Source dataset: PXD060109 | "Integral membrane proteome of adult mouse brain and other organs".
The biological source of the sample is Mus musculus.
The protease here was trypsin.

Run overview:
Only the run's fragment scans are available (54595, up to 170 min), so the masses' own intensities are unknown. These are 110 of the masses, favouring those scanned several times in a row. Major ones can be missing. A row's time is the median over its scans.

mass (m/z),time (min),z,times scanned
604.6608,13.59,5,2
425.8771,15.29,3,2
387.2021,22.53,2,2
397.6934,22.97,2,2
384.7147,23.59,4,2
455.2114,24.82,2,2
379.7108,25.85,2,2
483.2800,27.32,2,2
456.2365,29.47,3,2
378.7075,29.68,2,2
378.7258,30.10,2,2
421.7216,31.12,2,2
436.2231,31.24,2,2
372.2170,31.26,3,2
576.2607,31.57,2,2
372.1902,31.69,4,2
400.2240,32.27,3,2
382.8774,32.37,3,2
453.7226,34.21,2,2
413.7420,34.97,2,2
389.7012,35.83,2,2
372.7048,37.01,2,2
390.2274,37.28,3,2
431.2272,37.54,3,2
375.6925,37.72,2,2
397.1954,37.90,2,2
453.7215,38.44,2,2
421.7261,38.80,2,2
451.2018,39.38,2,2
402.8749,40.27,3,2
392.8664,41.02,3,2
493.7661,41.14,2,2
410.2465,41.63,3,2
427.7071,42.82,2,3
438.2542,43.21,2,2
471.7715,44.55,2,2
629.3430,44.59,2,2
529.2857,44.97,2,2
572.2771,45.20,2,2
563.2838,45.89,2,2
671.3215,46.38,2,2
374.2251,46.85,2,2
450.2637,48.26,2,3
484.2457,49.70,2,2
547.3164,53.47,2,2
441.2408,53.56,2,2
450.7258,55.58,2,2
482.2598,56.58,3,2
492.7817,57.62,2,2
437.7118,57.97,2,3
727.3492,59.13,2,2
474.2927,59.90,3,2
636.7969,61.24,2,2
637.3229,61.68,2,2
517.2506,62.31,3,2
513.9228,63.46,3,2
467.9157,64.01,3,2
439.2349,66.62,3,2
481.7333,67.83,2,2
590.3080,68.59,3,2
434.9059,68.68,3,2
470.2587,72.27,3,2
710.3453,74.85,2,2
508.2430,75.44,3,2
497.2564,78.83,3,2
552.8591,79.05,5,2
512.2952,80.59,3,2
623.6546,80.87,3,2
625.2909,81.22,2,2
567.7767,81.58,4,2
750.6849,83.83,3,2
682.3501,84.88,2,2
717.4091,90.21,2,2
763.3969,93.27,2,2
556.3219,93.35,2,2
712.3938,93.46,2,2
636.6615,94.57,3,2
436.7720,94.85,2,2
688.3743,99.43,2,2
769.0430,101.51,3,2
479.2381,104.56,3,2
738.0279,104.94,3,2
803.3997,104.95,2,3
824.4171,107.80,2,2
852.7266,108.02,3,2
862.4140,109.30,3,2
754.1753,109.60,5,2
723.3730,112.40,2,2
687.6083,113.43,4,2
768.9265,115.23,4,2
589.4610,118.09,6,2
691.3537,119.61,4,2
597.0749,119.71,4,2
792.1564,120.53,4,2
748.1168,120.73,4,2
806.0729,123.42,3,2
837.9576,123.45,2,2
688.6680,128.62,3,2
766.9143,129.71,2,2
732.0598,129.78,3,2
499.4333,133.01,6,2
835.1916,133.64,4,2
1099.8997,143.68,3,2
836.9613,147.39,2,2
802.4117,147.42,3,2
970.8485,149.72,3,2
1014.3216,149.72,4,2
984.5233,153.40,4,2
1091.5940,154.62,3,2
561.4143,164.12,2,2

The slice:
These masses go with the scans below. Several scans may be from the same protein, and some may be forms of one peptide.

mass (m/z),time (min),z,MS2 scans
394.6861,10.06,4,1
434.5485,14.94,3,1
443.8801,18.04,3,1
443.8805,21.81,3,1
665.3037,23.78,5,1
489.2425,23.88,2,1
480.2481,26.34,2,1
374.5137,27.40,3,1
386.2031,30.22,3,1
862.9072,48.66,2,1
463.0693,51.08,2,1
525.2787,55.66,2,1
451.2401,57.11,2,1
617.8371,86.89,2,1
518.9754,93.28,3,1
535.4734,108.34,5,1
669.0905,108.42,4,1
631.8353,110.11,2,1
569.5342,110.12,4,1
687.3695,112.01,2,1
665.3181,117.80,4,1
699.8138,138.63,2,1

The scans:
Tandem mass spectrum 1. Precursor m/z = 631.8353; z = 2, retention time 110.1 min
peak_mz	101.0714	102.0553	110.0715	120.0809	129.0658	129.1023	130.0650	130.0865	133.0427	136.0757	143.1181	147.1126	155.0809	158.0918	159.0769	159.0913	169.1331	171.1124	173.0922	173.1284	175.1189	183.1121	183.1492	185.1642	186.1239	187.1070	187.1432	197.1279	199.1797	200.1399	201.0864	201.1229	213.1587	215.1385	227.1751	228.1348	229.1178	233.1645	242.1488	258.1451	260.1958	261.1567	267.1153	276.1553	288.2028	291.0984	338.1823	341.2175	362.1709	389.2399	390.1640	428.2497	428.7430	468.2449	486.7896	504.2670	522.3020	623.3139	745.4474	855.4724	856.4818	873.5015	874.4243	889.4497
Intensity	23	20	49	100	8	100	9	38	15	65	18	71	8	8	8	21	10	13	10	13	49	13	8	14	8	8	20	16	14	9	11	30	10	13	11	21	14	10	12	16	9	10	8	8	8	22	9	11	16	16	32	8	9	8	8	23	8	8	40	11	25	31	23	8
Peptide call: (+27.99)-FDVQLKDLEK
Assignment confidence: fairly confident, 85%
Other contenders: none found
From: Small ribosomal subunit protein uS8 (Rps15a, P62245)
Explained peaks:
120.0809,immonium F
129.1023,y1-H2O
147.1126,y1
745.4474,y6
130.0865,y1-NH3
390.1640,b3
873.5015,y7
856.4818,y7-NH3
874.4243,b7
101.0714,immonium Q
504.2670,y4
291.0984,b2
102.0553,immonium E
389.2399,y3
258.1451,y2-H2O
362.1709,a3
341.2175,int VQL
428.7430,y7-NH3 2+
486.7896,y8 2+
623.3139,precursor-NH3 2+
276.1553,y2
428.2497,y7-H2O 2+

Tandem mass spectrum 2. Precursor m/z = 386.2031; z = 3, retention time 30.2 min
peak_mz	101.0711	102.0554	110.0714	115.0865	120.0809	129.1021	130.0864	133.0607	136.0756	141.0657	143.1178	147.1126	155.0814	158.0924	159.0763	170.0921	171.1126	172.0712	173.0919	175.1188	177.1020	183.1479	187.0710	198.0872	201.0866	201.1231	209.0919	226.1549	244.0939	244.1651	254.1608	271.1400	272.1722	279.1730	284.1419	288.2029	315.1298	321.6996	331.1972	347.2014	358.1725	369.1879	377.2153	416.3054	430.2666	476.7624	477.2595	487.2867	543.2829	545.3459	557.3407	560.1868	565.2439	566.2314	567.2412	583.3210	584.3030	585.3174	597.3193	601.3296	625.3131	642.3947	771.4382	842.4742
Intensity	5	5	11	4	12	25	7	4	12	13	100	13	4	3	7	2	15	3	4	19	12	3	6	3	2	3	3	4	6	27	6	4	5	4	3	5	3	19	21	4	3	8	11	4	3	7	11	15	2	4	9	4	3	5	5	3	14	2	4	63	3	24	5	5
Peptide call: ADQAEPEKLR
Assignment confidence: confident, 99%
Other contenders: none found
From: Proton-coupled zinc antiporter SLC30A1 (Slc30a1, Q60738)
Explained peaks:
642.3947,y5
175.1188,y1
321.6996,y5 2+
477.2595,y8-NH3 2+
377.2153,y6-H2O 2+
159.0763,a2
476.7624,y8-H2O 2+
187.0710,b2
101.0711,immonium Q
842.4742,y7
771.4382,y6
288.2029,y2
102.0554,immonium E
545.3459,y4
158.0924,y1-NH3
315.1298,b3
543.2829,y9 2+

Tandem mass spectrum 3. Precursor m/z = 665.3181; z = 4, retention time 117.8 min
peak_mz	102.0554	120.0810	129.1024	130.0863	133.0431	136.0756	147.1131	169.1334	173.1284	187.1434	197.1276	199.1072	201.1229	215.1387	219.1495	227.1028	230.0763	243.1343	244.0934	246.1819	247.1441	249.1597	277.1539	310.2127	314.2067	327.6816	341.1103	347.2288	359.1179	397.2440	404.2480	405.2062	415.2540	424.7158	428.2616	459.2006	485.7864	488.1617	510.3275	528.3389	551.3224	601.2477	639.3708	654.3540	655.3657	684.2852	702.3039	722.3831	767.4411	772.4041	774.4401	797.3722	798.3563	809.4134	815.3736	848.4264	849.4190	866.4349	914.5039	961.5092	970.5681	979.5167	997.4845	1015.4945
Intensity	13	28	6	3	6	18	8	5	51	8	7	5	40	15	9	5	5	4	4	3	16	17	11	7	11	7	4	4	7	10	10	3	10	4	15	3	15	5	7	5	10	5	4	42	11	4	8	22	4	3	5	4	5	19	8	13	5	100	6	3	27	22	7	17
Peptide call: YIVDADDRSGEYSC(+57.02)IFLPEPVGR
Assignment confidence: tentative, 60%
Other contenders: none found
From: Basigin (Bsg, P18572), if the peptide is right
Explained peaks:
654.3540,y6
120.0810,immonium F
136.0756,immonium Y
249.1597,a2
428.2616,y4
102.0554,immonium E
277.1539,b2
327.6816,y6 2+
914.5039,y8
133.0431,immonium C(cam)
767.4411,y7
684.2852,b12-NH3 2+
Likely also present: SLLTLEDNELGSGNFGTVK, 3+, precursor 665.34. Ions: y1 147.1131, b2 201.1229, y2 246.1819, b3 314.2067, y3 347.2288, y4 404.2480, b4 415.2540, b5 528.3389, y7 722.3831, b7 772.4041, y8 809.4134, y9 866.4349, y10 979.5167, b9 1015.4945

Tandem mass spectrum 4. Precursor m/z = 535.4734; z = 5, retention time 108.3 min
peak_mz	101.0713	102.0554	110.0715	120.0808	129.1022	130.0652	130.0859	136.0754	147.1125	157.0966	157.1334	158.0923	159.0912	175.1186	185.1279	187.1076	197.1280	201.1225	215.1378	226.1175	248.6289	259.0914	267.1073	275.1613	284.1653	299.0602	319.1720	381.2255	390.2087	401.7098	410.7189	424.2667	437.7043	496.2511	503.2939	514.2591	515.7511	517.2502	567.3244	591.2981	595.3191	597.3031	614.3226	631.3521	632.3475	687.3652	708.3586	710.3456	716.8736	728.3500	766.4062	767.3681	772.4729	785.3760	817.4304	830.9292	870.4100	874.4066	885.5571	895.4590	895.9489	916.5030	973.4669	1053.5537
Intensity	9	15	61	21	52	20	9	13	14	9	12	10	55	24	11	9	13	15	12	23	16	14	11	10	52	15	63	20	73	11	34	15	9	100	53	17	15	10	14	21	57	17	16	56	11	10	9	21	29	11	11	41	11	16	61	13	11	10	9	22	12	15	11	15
Peptide call: ELRDVDGVEEVHELHVWQLAGSR
Assignment confidence: confident, 99%
Other contenders: none found
From: Proton-coupled zinc antiporter SLC30A1 (Slc30a1, Q60738)
Explained peaks:
496.2511,b4-H2O
390.2087,y4
319.1720,y3
110.0715,immonium H
817.4304,y7
595.3191,b5-H2O
631.3521,y6
159.0912,immonium W
503.2939,y5
129.1022,int GV-CO
767.3681,b7-H2O
716.8736,y12 2+
175.1186,y1
895.4590,y15 2+
710.3456,b6-H2O
381.2255,b3-H2O
514.2591,b4
597.3031,y15 3+
785.3760,b7
248.6289,b4-H2O 2+
614.3226,y6-NH3
916.5030,y8
102.0554,a1
1053.5537,y9
259.0914,int EE
830.9292,y14 2+
215.1378,a2
157.1334,int LA-CO
267.1073,int HE
185.1279,int LA
870.4100,b15-H2O 2+
766.4062,y13 2+
728.3500,b6
517.2502,int HELH
158.0923,y1-NH3
708.3586,y12-NH3 2+
157.0966,int GV
101.0713,immonium Q

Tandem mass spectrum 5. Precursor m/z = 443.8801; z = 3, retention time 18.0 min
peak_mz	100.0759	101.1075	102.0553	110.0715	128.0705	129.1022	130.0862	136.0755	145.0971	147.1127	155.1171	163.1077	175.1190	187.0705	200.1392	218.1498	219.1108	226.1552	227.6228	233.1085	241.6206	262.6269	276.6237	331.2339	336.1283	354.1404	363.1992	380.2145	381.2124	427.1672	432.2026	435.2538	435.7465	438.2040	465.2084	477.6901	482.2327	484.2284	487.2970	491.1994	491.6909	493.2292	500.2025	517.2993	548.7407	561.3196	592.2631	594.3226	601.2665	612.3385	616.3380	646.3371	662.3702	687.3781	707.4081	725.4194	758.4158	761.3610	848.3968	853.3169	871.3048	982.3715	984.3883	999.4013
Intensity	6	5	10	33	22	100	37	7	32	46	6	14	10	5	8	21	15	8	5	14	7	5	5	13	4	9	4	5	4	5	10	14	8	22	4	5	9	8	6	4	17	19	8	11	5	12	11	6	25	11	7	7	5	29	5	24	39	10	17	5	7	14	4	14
Peptide call: KSEHSS(+27.99)EGELAK
Assignment confidence: leaning, 75%
Other contenders: KSEHS(+27.99)SEGELAK (doubtful, 10%)
Localization is not certain.
From: Basigin (Bsg, P18572)
Explained peaks, assuming the first:
129.1022,y1-H2O
147.1127,y1
130.0862,y1-NH3
110.0715,immonium H
601.2665,y11 2+
438.2040,precursor-NH3 3+
218.1498,y2
493.2292,y9 2+
491.6909,b9-NH3 2+
848.3968,y8
982.3715,b9-NH3
999.4013,b9
233.1085,b4-NH3 2+
331.2339,y3
592.2631,b11 2+
517.2993,y5
102.0553,immonium E
761.3610,y7
354.1404,int SEH
482.2327,b4
200.1392,y2-H2O
500.2025,b9 2+
484.2284,y9-H2O 2+
241.6206,b4 2+
646.3371,y6
548.7407,y10-H2O 2+
187.0705,int EG
276.6237,b5-NH3 2+
853.3169,b8-NH3
101.1075,a1
427.1672,b8-NH3 2+
465.2084,b4-NH3
336.1283,int SEH-H2O
491.1994,b9-H2O 2+

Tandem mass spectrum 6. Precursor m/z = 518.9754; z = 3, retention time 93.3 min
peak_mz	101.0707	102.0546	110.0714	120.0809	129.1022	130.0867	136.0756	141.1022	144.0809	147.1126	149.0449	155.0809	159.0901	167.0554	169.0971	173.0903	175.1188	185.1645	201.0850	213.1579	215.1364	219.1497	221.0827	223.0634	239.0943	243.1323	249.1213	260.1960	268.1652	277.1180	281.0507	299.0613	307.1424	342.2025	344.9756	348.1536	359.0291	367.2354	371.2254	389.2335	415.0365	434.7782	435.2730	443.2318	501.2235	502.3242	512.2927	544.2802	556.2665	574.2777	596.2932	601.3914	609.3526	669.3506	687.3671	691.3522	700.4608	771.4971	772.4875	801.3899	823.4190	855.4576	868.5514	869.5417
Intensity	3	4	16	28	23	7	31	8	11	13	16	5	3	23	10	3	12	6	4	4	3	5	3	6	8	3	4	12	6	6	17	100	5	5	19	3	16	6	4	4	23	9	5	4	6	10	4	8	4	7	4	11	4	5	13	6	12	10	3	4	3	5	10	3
Peptide call: TKAEGSLPAVVIEIK
Assignment confidence: confident, 99%
Other contenders: none found
From: Proton-coupled zinc antiporter SLC30A1 (Slc30a1, Q60738)
Explained peaks:
129.1022,y1-H2O
147.1126,y1
687.3671,b7
700.4608,y6
260.1960,y2
601.3914,y5
771.4971,y7
502.3242,y4
868.5514,y8
434.7782,y8 2+
574.2777,b6
130.0867,y1-NH3
268.1652,int PAV
367.2354,int PAVV
855.4576,b9
342.2025,int VIE
669.3506,b7-H2O
371.2254,y3-H2O
102.0546,immonium E
556.2665,b6-H2O

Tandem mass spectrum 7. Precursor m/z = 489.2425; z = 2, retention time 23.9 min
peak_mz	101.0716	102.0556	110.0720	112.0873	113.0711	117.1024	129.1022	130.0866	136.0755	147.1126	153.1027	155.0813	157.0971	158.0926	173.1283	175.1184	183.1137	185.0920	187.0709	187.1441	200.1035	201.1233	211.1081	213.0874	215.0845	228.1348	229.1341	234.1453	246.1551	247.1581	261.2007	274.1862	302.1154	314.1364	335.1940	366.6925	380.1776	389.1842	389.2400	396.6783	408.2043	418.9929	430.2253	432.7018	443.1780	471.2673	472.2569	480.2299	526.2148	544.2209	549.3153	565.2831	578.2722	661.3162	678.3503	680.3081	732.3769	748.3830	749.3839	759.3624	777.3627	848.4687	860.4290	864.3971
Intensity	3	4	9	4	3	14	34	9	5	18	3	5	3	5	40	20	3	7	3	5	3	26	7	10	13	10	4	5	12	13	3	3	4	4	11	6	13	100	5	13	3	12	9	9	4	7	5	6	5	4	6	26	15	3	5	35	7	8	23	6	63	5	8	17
Peptide call: ISPDTETSK
Assignment confidence: confident, 99%
Other contenders: none found
From: Trans-Golgi network integral membrane protein 1 (Tgoln1, Q62313)
Explained peaks:
389.1842,y7 2+
777.3627,y7
173.1283,a2
680.3081,y6
129.1022,y1-H2O
565.2831,y5
201.1233,b2
147.1126,y1
864.3971,y8
380.1776,y7-H2O 2+
335.1940,y3
213.0874,int PD
130.0866,y1-NH3
432.7018,y8 2+
185.0920,int SP
234.1453,y2
544.2209,int PDTET
314.1364,int PDT
443.1780,int PDTE
102.0556,immonium E
157.0971,int SP-CO
183.1137,b2-H2O

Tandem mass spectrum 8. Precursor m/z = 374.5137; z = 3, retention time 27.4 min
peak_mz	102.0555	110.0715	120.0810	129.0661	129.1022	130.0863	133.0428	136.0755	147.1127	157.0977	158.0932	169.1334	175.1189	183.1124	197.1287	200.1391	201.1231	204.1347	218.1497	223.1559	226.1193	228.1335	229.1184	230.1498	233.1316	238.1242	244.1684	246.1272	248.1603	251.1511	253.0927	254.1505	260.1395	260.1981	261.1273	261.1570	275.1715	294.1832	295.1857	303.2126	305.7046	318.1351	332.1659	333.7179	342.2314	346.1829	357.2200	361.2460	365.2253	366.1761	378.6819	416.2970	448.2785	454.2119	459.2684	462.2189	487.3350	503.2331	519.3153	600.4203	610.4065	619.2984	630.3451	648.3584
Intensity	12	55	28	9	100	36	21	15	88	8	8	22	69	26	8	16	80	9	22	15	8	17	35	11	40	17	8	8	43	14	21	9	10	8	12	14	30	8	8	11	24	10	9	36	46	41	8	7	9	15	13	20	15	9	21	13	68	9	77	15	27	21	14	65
Peptide call: DHIHC(+57.02)LGNR
Assignment confidence: confident, 99%
Other contenders: none found
From: TM2 domain-containing protein 3 (Tm2d3, Q8BJ83)
Explained peaks:
175.1189,y1
110.0715,immonium H
346.1829,y3
253.0927,b2
459.2684,y4
619.2984,y5
133.0428,immonium C(cam)
366.1761,b3
378.6819,y6 2+
503.2331,b4
158.0932,y1-NH3

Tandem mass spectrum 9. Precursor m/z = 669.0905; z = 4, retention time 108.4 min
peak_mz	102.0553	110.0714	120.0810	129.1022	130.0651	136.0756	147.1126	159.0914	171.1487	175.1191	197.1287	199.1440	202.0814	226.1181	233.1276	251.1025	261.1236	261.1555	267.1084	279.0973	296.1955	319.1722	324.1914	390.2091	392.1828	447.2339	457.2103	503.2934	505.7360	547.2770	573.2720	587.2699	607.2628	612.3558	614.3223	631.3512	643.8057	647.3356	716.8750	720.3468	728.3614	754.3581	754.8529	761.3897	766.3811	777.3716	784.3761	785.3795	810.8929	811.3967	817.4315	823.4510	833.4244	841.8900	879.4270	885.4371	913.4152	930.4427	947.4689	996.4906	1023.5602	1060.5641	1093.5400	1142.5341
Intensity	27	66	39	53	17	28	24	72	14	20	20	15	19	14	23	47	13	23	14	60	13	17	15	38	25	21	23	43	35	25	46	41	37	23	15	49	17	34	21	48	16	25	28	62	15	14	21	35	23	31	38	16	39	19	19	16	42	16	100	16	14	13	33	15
The same neutral mass as scan 4, in a different charge state and at about the same time. Shared peaks include that scan's b7, y1, y3, y4, y5, y6, y7 and y12 2+.
Peptide call: ELRDVDGVEEVHELHVWQLAGSR
Assignment confidence: confident, 99%
Other contenders: none found
From: Proton-coupled zinc antiporter SLC30A1 (Slc30a1, Q60738)
Explained peaks:
159.0914,immonium W
110.0714,immonium H
631.3512,y6
503.2934,y5
390.2091,y4
817.4315,y7
785.3795,b7
811.3967,b14 2+ isotope
754.8529,b13 2+ isotope
102.0553,a1
754.3581,b13 2+
810.8929,b14 2+
716.8750,y12 2+
175.1191,y1
879.4270,b15 2+
319.1722,y3
728.3614,b6
614.3223,y6-NH3
1142.5341,b10

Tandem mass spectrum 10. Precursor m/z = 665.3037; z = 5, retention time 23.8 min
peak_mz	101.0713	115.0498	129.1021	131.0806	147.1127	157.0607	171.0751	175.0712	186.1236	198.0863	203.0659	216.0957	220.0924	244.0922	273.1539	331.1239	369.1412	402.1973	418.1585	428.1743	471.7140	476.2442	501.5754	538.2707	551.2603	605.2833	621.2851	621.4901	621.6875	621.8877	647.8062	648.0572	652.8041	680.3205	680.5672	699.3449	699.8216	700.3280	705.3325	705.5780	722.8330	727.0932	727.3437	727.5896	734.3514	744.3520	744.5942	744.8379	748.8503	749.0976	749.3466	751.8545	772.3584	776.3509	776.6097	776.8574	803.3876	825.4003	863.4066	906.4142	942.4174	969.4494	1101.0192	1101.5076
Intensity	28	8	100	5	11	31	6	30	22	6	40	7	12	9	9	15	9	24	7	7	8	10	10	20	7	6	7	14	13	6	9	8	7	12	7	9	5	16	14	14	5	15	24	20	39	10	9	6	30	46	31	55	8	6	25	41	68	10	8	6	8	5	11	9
Peptide call: SDQSSTEDSGKPTGGNSGKPTGGDSGKPTEAGSNK
Assignment confidence: fairly confident, 90%
Other contenders: none found
From: Trans-Golgi network integral membrane protein 1 (Tgoln1, Q62313)
Explained peaks:
129.1021,y1-H2O
803.3876,y8
751.8545,y16 2+
203.0659,b2
734.3514,y24 3+
175.0712,a2
101.0713,immonium Q
402.1973,y8 2+
538.2707,y11 2+
331.1239,b3
147.1127,y1
1101.0192,y24 2+
501.5754,y16 3+
476.2442,y5
273.1539,int SGK
863.4066,y28 3+
418.1585,b4
216.0957,int TGG
652.8041,y14 2+
428.1743,int PTGGD
198.0863,int TGG-H2O
605.2833,y6
906.4142,y29 3+
131.0806,y2 2+

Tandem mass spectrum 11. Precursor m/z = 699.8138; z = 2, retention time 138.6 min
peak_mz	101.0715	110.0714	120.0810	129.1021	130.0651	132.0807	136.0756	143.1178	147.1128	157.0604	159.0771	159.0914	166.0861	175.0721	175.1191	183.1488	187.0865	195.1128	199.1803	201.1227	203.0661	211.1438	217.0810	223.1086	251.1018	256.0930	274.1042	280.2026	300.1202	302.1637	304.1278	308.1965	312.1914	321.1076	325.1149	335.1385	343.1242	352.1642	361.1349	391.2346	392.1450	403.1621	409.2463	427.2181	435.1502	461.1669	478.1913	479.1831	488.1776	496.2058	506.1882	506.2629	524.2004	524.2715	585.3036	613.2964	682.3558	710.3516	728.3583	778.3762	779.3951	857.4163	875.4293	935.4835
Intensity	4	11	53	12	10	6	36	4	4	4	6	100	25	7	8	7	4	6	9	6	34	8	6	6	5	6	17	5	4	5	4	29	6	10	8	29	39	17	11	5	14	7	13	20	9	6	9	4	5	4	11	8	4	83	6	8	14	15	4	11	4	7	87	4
Peptide call: SDASYPPITDWF
Assignment confidence: confident, 99%
Other contenders: none found
From: Basigin (Bsg, P18572)
Explained peaks:
159.0914,immonium W
875.4293,y7
524.2715,int PPITD
120.0810,immonium F
343.1242,b4-H2O
136.0756,immonium Y
203.0661,b2
308.1965,int PPI
166.0861,y1
427.2181,int PITD
352.1642,y2
274.1042,b3
710.3516,int PPITDW
409.2463,int PPIT
361.1349,b4
778.3762,y6
506.1882,b5-H2O
211.1438,int PI
613.2964,int PITDW
183.1488,int PI-CO
175.0721,a2
857.4163,y7-H2O
403.1621,int TDW
223.1086,int SY-CO
217.0810,int TD
312.1914,int PIT
195.1128,int PP
256.0930,b3-H2O
159.0771,int AS
251.1018,int SY
524.2004,b5
496.2058,a5

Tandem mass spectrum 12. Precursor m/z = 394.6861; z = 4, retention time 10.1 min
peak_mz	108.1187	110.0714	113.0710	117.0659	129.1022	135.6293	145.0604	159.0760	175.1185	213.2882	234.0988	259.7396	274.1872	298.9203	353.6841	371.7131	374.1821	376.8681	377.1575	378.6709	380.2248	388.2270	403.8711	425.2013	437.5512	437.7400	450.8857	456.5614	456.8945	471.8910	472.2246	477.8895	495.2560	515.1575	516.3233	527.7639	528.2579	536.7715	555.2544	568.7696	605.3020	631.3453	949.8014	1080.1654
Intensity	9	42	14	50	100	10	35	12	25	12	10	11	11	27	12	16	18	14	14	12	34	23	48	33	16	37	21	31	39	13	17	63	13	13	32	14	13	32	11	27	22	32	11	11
Peptide call: GSGTHM(+15.99)N(+0.98)DKDKNVR
Assignment confidence: confident, 99%
Other contenders: none found
From: Basigin (Bsg, P18572)
Explained peaks:
477.8895,y12 3+
117.0659,a2
110.0714,immonium H
437.7400,y7 2+
145.0604,b2
380.2248,y6 2+
425.2013,y10 3+
536.7715,y9-CH4SO 2+
516.3233,y4
631.3453,y5
568.7696,y9 2+
175.1185,y1
388.2270,y3
371.7131,y6-NH3 2+
495.2560,y8 2+
515.1575,int HM(+15.99)N(+0.98)D
159.0760,int GT
274.1872,y2

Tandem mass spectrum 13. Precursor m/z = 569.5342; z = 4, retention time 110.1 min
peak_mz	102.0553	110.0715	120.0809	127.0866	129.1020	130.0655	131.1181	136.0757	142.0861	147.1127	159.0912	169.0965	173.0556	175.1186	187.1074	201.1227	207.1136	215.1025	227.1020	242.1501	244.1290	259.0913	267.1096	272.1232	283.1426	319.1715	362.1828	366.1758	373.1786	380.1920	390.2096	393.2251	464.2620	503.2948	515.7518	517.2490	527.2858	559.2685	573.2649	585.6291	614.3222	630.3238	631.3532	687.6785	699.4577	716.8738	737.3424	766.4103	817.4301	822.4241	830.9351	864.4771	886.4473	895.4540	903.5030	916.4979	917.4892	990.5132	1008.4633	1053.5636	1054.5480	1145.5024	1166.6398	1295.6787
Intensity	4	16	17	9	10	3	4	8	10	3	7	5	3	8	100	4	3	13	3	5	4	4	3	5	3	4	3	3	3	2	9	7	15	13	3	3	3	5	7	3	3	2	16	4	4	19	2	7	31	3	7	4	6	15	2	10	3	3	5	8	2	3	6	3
Relative to scan 4, this peptide measures about 398.22 Da lighter. The peaks in common include scan 4's y6, y7, y8, y9, y12 2+, y13 2+, y14 2+ and y15 2+.
Peptide call: DVDGVEEVHELHVWQLAGSR
Assignment confidence: confident, 99%
Other contenders: none found
From: Proton-coupled zinc antiporter SLC30A1 (Slc30a1, Q60738)
Explained peaks:
187.1074,a2
817.4301,y7
716.8738,y12 2+
110.0715,immonium H
631.3532,y6
895.4540,y15 2+
215.1025,b2
503.2948,y5
916.4979,y8
390.2096,y4
1053.5636,y9
175.1186,y1
159.0912,immonium W
766.4103,y13 2+
830.9351,y14 2+
886.4473,y15-H2O 2+
1166.6398,y10
272.1232,int VDG
242.1501,int QL
319.1715,y3
687.6785,y18 3+
259.0913,int EE
102.0553,immonium E
366.1758,int EVH
1295.6787,y11
267.1096,int HE
173.0556,int DG
527.2858,y9 2+
517.2490,int HELH
822.4241,y14-NH3 2+
362.1828,int HEL-H2O
614.3222,y6-NH3
373.1786,y4-NH3
630.3238,y16 3+
380.1920,int HEL

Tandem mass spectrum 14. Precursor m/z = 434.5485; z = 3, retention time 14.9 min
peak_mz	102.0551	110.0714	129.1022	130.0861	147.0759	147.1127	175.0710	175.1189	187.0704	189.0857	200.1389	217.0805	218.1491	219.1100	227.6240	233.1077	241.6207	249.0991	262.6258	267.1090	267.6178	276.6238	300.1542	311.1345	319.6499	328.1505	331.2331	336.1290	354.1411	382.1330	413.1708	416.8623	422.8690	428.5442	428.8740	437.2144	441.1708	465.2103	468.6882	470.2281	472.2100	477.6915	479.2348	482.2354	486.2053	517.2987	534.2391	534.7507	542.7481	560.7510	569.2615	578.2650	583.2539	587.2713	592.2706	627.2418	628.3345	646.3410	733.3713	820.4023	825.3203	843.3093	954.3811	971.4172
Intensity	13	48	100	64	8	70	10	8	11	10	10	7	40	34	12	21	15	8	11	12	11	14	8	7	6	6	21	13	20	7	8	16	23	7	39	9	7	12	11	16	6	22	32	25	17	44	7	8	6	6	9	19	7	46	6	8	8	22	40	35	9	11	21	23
Peptide call: KSEHSSEGELAK
Assignment confidence: confident, 99%
Other contenders: none found
From: Basigin (Bsg, P18572)
Explained peaks:
129.1022,y1-H2O
147.1127,y1
130.0861,y1-NH3
110.0714,immonium H
587.2713,y11 2+
517.2987,y5
218.1491,y2
733.3713,y7
428.8740,precursor-NH3 3+
820.4023,y8
479.2348,y9 2+
482.2354,b4
646.3410,y6
477.6915,b9-NH3 2+
331.2331,y3
233.1077,b4-NH3 2+
954.3811,b9-NH3
354.1411,int SEH
578.2650,b11 2+
486.2053,b9 2+
470.2281,y9-H2O 2+
241.6207,b4 2+
276.6238,b5-NH3 2+
102.0551,immonium E
336.1290,int SEH-H2O
267.1090,int EH
465.2103,b4-NH3
187.0704,int EG
189.0857,int SE-CO
175.0710,int SS
200.1389,y2-H2O
569.2615,b5
147.0759,int SS-CO
413.1708,b8-NH3 2+
249.0991,int EH-H2O
628.3345,y6-H2O
300.1542,int GEL
534.7507,y10-H2O 2+
441.1708,int SEHS
428.5442,precursor-H2O 3+
217.0805,int SE
534.2391,b10-NH3 2+
319.6499,b6-H2O 2+
328.1505,b3-NH3
542.7481,b10 2+

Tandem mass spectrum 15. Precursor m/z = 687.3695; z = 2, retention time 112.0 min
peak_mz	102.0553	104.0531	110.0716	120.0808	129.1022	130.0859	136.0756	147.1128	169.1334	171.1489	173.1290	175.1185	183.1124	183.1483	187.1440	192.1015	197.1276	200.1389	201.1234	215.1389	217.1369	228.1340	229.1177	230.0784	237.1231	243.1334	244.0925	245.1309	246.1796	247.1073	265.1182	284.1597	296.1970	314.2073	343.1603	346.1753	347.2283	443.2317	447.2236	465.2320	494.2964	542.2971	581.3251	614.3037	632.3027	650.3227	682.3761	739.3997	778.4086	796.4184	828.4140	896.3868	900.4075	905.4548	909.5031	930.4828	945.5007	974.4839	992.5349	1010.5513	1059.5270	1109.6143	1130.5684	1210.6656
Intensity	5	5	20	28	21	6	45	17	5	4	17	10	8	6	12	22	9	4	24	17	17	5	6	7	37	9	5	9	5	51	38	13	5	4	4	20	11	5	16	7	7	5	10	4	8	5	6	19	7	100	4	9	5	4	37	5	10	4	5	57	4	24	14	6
Peptide call: YTVTLGGTSFTVK
Assignment confidence: confident, 99%
Other contenders: none found
From: Protein FAM210A (Fam210a, Q8BGY7)
Explained peaks:
796.4184,y8
1010.5513,y10
247.1073,b2-H2O
136.0756,immonium Y
265.1182,b2
237.1231,a2
909.5031,y9
120.0808,immonium F
1109.6143,y11
201.1234,int TV
129.1022,y1-H2O
346.1753,b3-H2O
739.3997,y7
215.1389,int TL
147.1128,y1
173.1290,int TV-CO
447.2236,b4-H2O
187.1440,int TL-CO
347.2283,y3
581.3251,y5
197.1276,int TL-H2O
183.1124,int TV-H2O
465.2320,b4
494.2964,y4
778.4086,y8-H2O
130.0859,y1-NH3
682.3761,y6
1210.6656,y12
296.1970,int VTL-H2O
246.1796,y2
228.1340,int LGG
992.5349,y10-H2O
314.2073,int VTL

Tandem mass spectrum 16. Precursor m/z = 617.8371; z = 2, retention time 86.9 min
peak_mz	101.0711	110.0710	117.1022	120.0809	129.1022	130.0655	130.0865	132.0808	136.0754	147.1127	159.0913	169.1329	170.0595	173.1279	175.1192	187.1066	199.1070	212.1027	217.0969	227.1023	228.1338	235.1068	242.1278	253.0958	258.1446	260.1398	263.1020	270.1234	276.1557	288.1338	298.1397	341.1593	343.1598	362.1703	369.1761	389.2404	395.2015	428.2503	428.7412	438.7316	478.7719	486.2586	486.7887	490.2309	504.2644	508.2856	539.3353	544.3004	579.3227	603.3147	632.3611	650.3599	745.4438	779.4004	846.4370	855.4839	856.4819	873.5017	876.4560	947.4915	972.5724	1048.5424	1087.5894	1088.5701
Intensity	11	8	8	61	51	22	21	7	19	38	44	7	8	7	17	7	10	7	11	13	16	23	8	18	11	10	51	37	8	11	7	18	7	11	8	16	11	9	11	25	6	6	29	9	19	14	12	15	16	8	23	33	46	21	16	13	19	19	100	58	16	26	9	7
Compared with scan 1, this peptide measures about 28.00 Da lighter. Shared peaks include that scan's y1, y2, y3, y4, y6, y7 and y8 2+. Shifted by that mass: that scan's b2 to 263.1020, b3 to 362.1703, b7 to 846.4370.
Peptide call: FDVQLKDLEK
Assignment confidence: confident, 99%
Other contenders: none found
From: Small ribosomal subunit protein uS8 (Rps15a, P62245)
Explained peaks:
120.0809,immonium F
129.1022,y1-H2O
263.1020,b2
745.4438,y6
147.1127,y1
486.7887,y8 2+
632.3611,y5
235.1068,a2
130.0865,y1-NH3
504.2644,y4
856.4819,y7-NH3
873.5017,y7
972.5724,y8
228.1338,int VQ
846.4370,b7
389.2404,y3
544.3004,y9 2+
855.4839,y7-H2O
428.7412,y7-NH3 2+
101.0711,immonium Q
258.1446,y2-H2O
362.1703,b3
1087.5894,y9
428.2503,y7-H2O 2+
490.2309,b4
603.3147,b5
276.1557,y2
343.1598,int DVQ
1088.5701,b9
486.2586,y4-H2O
Likely also present: WTAPEAALYGR, 2+, precursor 617.81. Ions: y1 175.1192, b2 288.1338, y3 395.2015, y4 508.2856, y5 579.3227, y6 650.3599, y7 779.4004, y8 876.4560, y9 947.4915, y10 1048.5424

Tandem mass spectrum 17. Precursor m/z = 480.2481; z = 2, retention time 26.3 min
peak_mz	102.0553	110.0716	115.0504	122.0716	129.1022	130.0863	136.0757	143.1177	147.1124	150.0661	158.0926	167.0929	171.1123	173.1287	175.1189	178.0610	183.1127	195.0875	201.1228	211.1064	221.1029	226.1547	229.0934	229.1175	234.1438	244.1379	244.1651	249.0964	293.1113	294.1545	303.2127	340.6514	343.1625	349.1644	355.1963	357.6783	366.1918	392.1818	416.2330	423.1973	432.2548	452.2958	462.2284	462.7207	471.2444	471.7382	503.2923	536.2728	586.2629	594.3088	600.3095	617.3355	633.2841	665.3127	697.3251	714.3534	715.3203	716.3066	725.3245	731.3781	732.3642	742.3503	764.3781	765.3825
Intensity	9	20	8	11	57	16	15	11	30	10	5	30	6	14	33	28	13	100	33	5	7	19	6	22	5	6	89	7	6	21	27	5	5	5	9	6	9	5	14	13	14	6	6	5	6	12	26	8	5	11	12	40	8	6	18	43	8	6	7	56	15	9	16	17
Peptide call: (+27.99)-SINNAEKR
Assignment confidence: leaning, 80%
Other contenders: S(+27.99)INNAEKR (doubtful, 10%)
Localization is not certain.
From: Small ribosomal subunit protein uS8 (Rps15a, P62245)
Explained peaks, assuming the first:
731.3781,y6
714.3534,y6-NH3
617.3355,y5
201.1228,a2
175.1189,y1
303.2127,y2
503.2923,y4
229.1175,b2
432.2548,y3
471.7382,precursor-NH3 2+
600.3095,y5-NH3
102.0553,immonium E
366.1918,y6 2+
471.2444,precursor-H2O 2+
357.6783,y6-NH3 2+
158.0926,y1-NH3
343.1625,b3
211.1064,b2-H2O

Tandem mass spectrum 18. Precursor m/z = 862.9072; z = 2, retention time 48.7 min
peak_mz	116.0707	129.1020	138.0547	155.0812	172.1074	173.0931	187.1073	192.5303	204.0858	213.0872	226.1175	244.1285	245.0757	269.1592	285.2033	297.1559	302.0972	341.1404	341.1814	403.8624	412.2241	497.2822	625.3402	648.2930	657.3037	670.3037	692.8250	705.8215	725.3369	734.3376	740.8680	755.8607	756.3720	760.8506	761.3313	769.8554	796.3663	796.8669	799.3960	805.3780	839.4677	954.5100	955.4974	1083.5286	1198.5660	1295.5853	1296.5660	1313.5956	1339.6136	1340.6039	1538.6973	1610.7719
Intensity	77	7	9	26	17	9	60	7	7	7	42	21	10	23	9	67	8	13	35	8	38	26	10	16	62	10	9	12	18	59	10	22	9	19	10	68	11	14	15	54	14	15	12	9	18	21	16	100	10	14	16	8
Peptide call: RKPDQTLDEDDPGAAP
Assignment confidence: confident, 99%
Other contenders: none found
From: Basigin (Bsg, P18572)
Explained peaks:
1313.5956,b11
116.0707,y1
769.8554,b14 2+
297.1559,y4-H2O
657.3037,b11 2+
187.1073,y2
734.3376,b13 2+
805.3780,b15 2+
226.1175,int PGA
412.2241,y5
341.1814,int KPD
497.2822,b4
155.0812,int PG
1295.5853,b11-H2O
760.8506,b14-H2O 2+
1198.5660,b10
725.3369,b13-H2O 2+
1538.6973,b14
648.2930,b11-H2O 2+
1296.5660,b11-NH3
954.5100,b8
839.4677,b7
796.8669,b15-NH3 2+
705.8215,b12 2+
796.3663,b15-H2O 2+
761.3313,b14-NH3 2+
625.3402,b5
245.0757,int DE
670.3037,int PDQTLD
285.2033,b2
1083.5286,b9
213.0872,int PD

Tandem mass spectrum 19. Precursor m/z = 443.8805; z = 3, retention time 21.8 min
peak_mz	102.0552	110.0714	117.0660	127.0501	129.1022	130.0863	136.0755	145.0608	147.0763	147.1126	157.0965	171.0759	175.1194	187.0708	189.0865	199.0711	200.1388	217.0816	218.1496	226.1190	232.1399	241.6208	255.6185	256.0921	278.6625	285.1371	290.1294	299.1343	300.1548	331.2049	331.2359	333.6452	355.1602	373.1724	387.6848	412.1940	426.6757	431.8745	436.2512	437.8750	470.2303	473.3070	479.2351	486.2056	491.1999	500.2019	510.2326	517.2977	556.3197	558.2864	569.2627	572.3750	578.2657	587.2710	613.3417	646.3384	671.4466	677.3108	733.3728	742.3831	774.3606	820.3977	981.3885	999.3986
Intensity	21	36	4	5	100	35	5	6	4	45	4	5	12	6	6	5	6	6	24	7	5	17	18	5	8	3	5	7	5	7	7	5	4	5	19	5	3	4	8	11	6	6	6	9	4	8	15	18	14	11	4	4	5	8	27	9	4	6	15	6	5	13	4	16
Against scan 14, this peptide measures about 28.00 Da heavier. Recurring here: that scan's y2, y3, y5, y6, y7, y8, y9 2+ and y11 2+. Shifted by that mass, divided by the ion's charge: that scan's b4 to 510.2326, b4 2+ to 255.6185, b9 2+ to 500.2019.
Peptide call: (+27.99)-KSEHSSEGELAK
Assignment confidence: fairly confident, 90%
Other contenders: none found
From: Basigin (Bsg, P18572)
Explained peaks:
129.1022,a1
147.1126,y1
110.0714,immonium H
130.0863,y1-NH3
218.1496,y2
102.0552,immonium E
517.2977,y5
255.6185,b4 2+
999.3986,b9
510.2326,b4
733.3728,y7
820.3977,y8
437.8750,precursor-H2O 3+
646.3384,y6
500.2019,b9 2+
587.2710,y11 2+
331.2359,y3
299.1343,b5 2+
226.1190,b2-H2O
479.2351,y9 2+
217.0816,int SE
189.0865,int SE-CO
187.0708,int EG
200.1388,y2-H2O
470.2303,y9-H2O 2+
578.2657,y11-H2O 2+
290.1294,b5-H2O 2+
199.0711,int SE-H2O
300.1548,int GEL
373.1724,b3
333.6452,b6-H2O 2+
491.1999,b9-H2O 2+
981.3885,b9-H2O
355.1602,b3-H2O
157.0965,b1
426.6757,b8-H2O 2+

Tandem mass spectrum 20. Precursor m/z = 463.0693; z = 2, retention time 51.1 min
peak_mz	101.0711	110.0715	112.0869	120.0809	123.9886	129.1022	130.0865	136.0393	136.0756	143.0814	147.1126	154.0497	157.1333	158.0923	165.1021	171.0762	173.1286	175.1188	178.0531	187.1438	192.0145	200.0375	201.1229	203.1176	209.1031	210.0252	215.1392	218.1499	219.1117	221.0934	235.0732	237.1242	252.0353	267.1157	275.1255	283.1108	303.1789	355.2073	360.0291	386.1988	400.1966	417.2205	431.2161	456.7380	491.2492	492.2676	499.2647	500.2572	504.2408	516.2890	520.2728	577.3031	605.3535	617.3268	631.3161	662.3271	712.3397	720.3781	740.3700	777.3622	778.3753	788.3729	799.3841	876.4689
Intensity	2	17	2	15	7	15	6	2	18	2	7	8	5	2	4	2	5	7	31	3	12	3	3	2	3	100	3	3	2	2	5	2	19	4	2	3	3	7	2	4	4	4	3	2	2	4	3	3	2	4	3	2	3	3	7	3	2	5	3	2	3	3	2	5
Peptide call: unidentified

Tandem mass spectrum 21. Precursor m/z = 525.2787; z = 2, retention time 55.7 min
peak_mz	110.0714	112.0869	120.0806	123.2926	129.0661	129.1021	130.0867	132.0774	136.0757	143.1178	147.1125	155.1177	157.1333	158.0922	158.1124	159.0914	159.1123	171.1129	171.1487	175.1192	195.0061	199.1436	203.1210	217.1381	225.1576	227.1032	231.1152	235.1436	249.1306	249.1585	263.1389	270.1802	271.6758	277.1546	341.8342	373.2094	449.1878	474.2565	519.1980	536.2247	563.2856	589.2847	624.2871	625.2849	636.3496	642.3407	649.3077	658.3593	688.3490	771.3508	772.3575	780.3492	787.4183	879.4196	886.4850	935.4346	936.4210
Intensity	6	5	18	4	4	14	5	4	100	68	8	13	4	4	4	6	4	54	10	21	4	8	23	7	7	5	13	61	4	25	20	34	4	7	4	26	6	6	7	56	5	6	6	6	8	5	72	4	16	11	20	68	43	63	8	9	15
Peptide call: YVVVS(+27.99)TPEK
Assignment confidence: fairly confident, 85%
Other contenders: none found
From: Basigin (Bsg, P18572)
Explained peaks:
136.0757,immonium Y
235.1436,a2
787.4183,y7
373.2094,y3
263.1389,b2
688.3490,y6
129.1021,y1-H2O
147.1125,y1
886.4850,y8
589.2847,y5
474.2565,y4
130.0867,y1-NH3

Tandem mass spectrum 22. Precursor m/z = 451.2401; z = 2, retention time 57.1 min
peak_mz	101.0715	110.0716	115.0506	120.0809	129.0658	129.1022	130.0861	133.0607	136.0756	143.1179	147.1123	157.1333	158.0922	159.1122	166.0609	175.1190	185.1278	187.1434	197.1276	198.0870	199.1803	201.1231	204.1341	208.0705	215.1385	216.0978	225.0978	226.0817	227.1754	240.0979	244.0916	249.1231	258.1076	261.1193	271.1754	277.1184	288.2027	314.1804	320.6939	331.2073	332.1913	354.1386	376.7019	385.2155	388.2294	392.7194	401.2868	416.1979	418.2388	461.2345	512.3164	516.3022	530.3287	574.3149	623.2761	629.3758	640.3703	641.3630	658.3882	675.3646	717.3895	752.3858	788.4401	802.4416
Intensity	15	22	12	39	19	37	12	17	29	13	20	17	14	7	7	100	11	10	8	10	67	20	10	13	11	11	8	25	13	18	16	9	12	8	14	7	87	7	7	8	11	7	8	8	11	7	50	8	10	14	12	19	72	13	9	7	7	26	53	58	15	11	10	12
Peptide call: NQEELLR
Assignment confidence: tentative, 45%
Other contenders: NEQELLR (tentative, 45%)
The order of two neighbouring residues is in doubt.
From: Mitogen-activated protein kinase kinase kinase 9 (Map3k9, Q3U1V8), if the peptide is right
Explained peaks, assuming the first:
175.1190,y1
288.2027,y2
530.3287,y4
401.2868,y3
641.3630,y5-H2O
226.0817,b2-NH3
101.0715,immonium Q
271.1754,y2-NH3
158.0922,y1-NH3
512.3164,y4-H2O
385.2155,y6-H2O 2+
225.0978,b2-H2O
354.1386,b3-H2O

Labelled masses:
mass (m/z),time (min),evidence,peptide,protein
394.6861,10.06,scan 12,GSGTHM(+15.99)N(+0.98)DKDKNVR,Bsg
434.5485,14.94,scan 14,KSEHSSEGELAK,Bsg
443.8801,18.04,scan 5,KSEHSS(+27.99)EGELAK (site uncertain),Bsg
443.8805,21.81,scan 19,(+27.99)-KSEHSSEGELAK,Bsg
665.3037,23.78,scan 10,SDQSSTEDSGKPTGGNSGKPTGGDSGKPTEAGSNK,Tgoln1
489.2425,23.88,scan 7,ISPDTETSK,Tgoln1
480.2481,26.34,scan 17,(+27.99)-SINNAEKR (site uncertain),Rps15a
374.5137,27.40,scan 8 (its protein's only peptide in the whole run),DHIHC(+57.02)LGNR,Tm2d3 (rests on one peptide)
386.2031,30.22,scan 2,ADQAEPEKLR,Slc30a1
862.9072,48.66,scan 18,RKPDQTLDEDDPGAAP,Bsg
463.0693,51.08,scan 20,unknown,-
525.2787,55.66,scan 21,YVVVS(+27.99)TPEK,Bsg
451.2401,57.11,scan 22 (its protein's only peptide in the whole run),NQEELLR (only a guess),"Map3k9, if the peptide is right (rests on one peptide)"
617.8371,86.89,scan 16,FDVQLKDLEK,Rps15a
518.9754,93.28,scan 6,TKAEGSLPAVVIEIK,Slc30a1
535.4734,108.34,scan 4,ELRDVDGVEEVHELHVWQLAGSR,Slc30a1
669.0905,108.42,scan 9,ELRDVDGVEEVHELHVWQLAGSR,Slc30a1
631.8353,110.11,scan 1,(+27.99)-FDVQLKDLEK,Rps15a
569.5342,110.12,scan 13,DVDGVEEVHELHVWQLAGSR,Slc30a1
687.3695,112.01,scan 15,YTVTLGGTSFTVK,Fam210a
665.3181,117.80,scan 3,YIVDADDRSGEYSC(+57.02)IFLPEPVGR (uncertain),"Bsg, if the peptide is right"
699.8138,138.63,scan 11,SDASYPPITDWF,Bsg

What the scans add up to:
- Scans 1, 16 and 17: 2 peptides of Small ribosomal subunit protein uS8 (Rps15a, P62245). These scans cover residues 13-20 and 79-88 of its 130 residues.
- Scans 2, 4, 6, 9 and 13: 4 peptides of Proton-coupled zinc antiporter SLC30A1 (Slc30a1, Q60738). These scans cover residues 199-208, 354-376 and 478-492 of its 503 residues.
- Scans 5, 11, 12, 14, 18, 19 and 21: 5 peptides of Basigin (Bsg, P18572). These scans cover residues 228-239, 244-255, 278-286, 353-368 and 371-384 of its 389 residues. Scan 3 may belong here too.
- Scans 7 and 10: 2 peptides of Trans-Golgi network integral membrane protein 1 (Tgoln1, Q62313). These scans cover residues 126-160 and 181-189 of its 353 residues.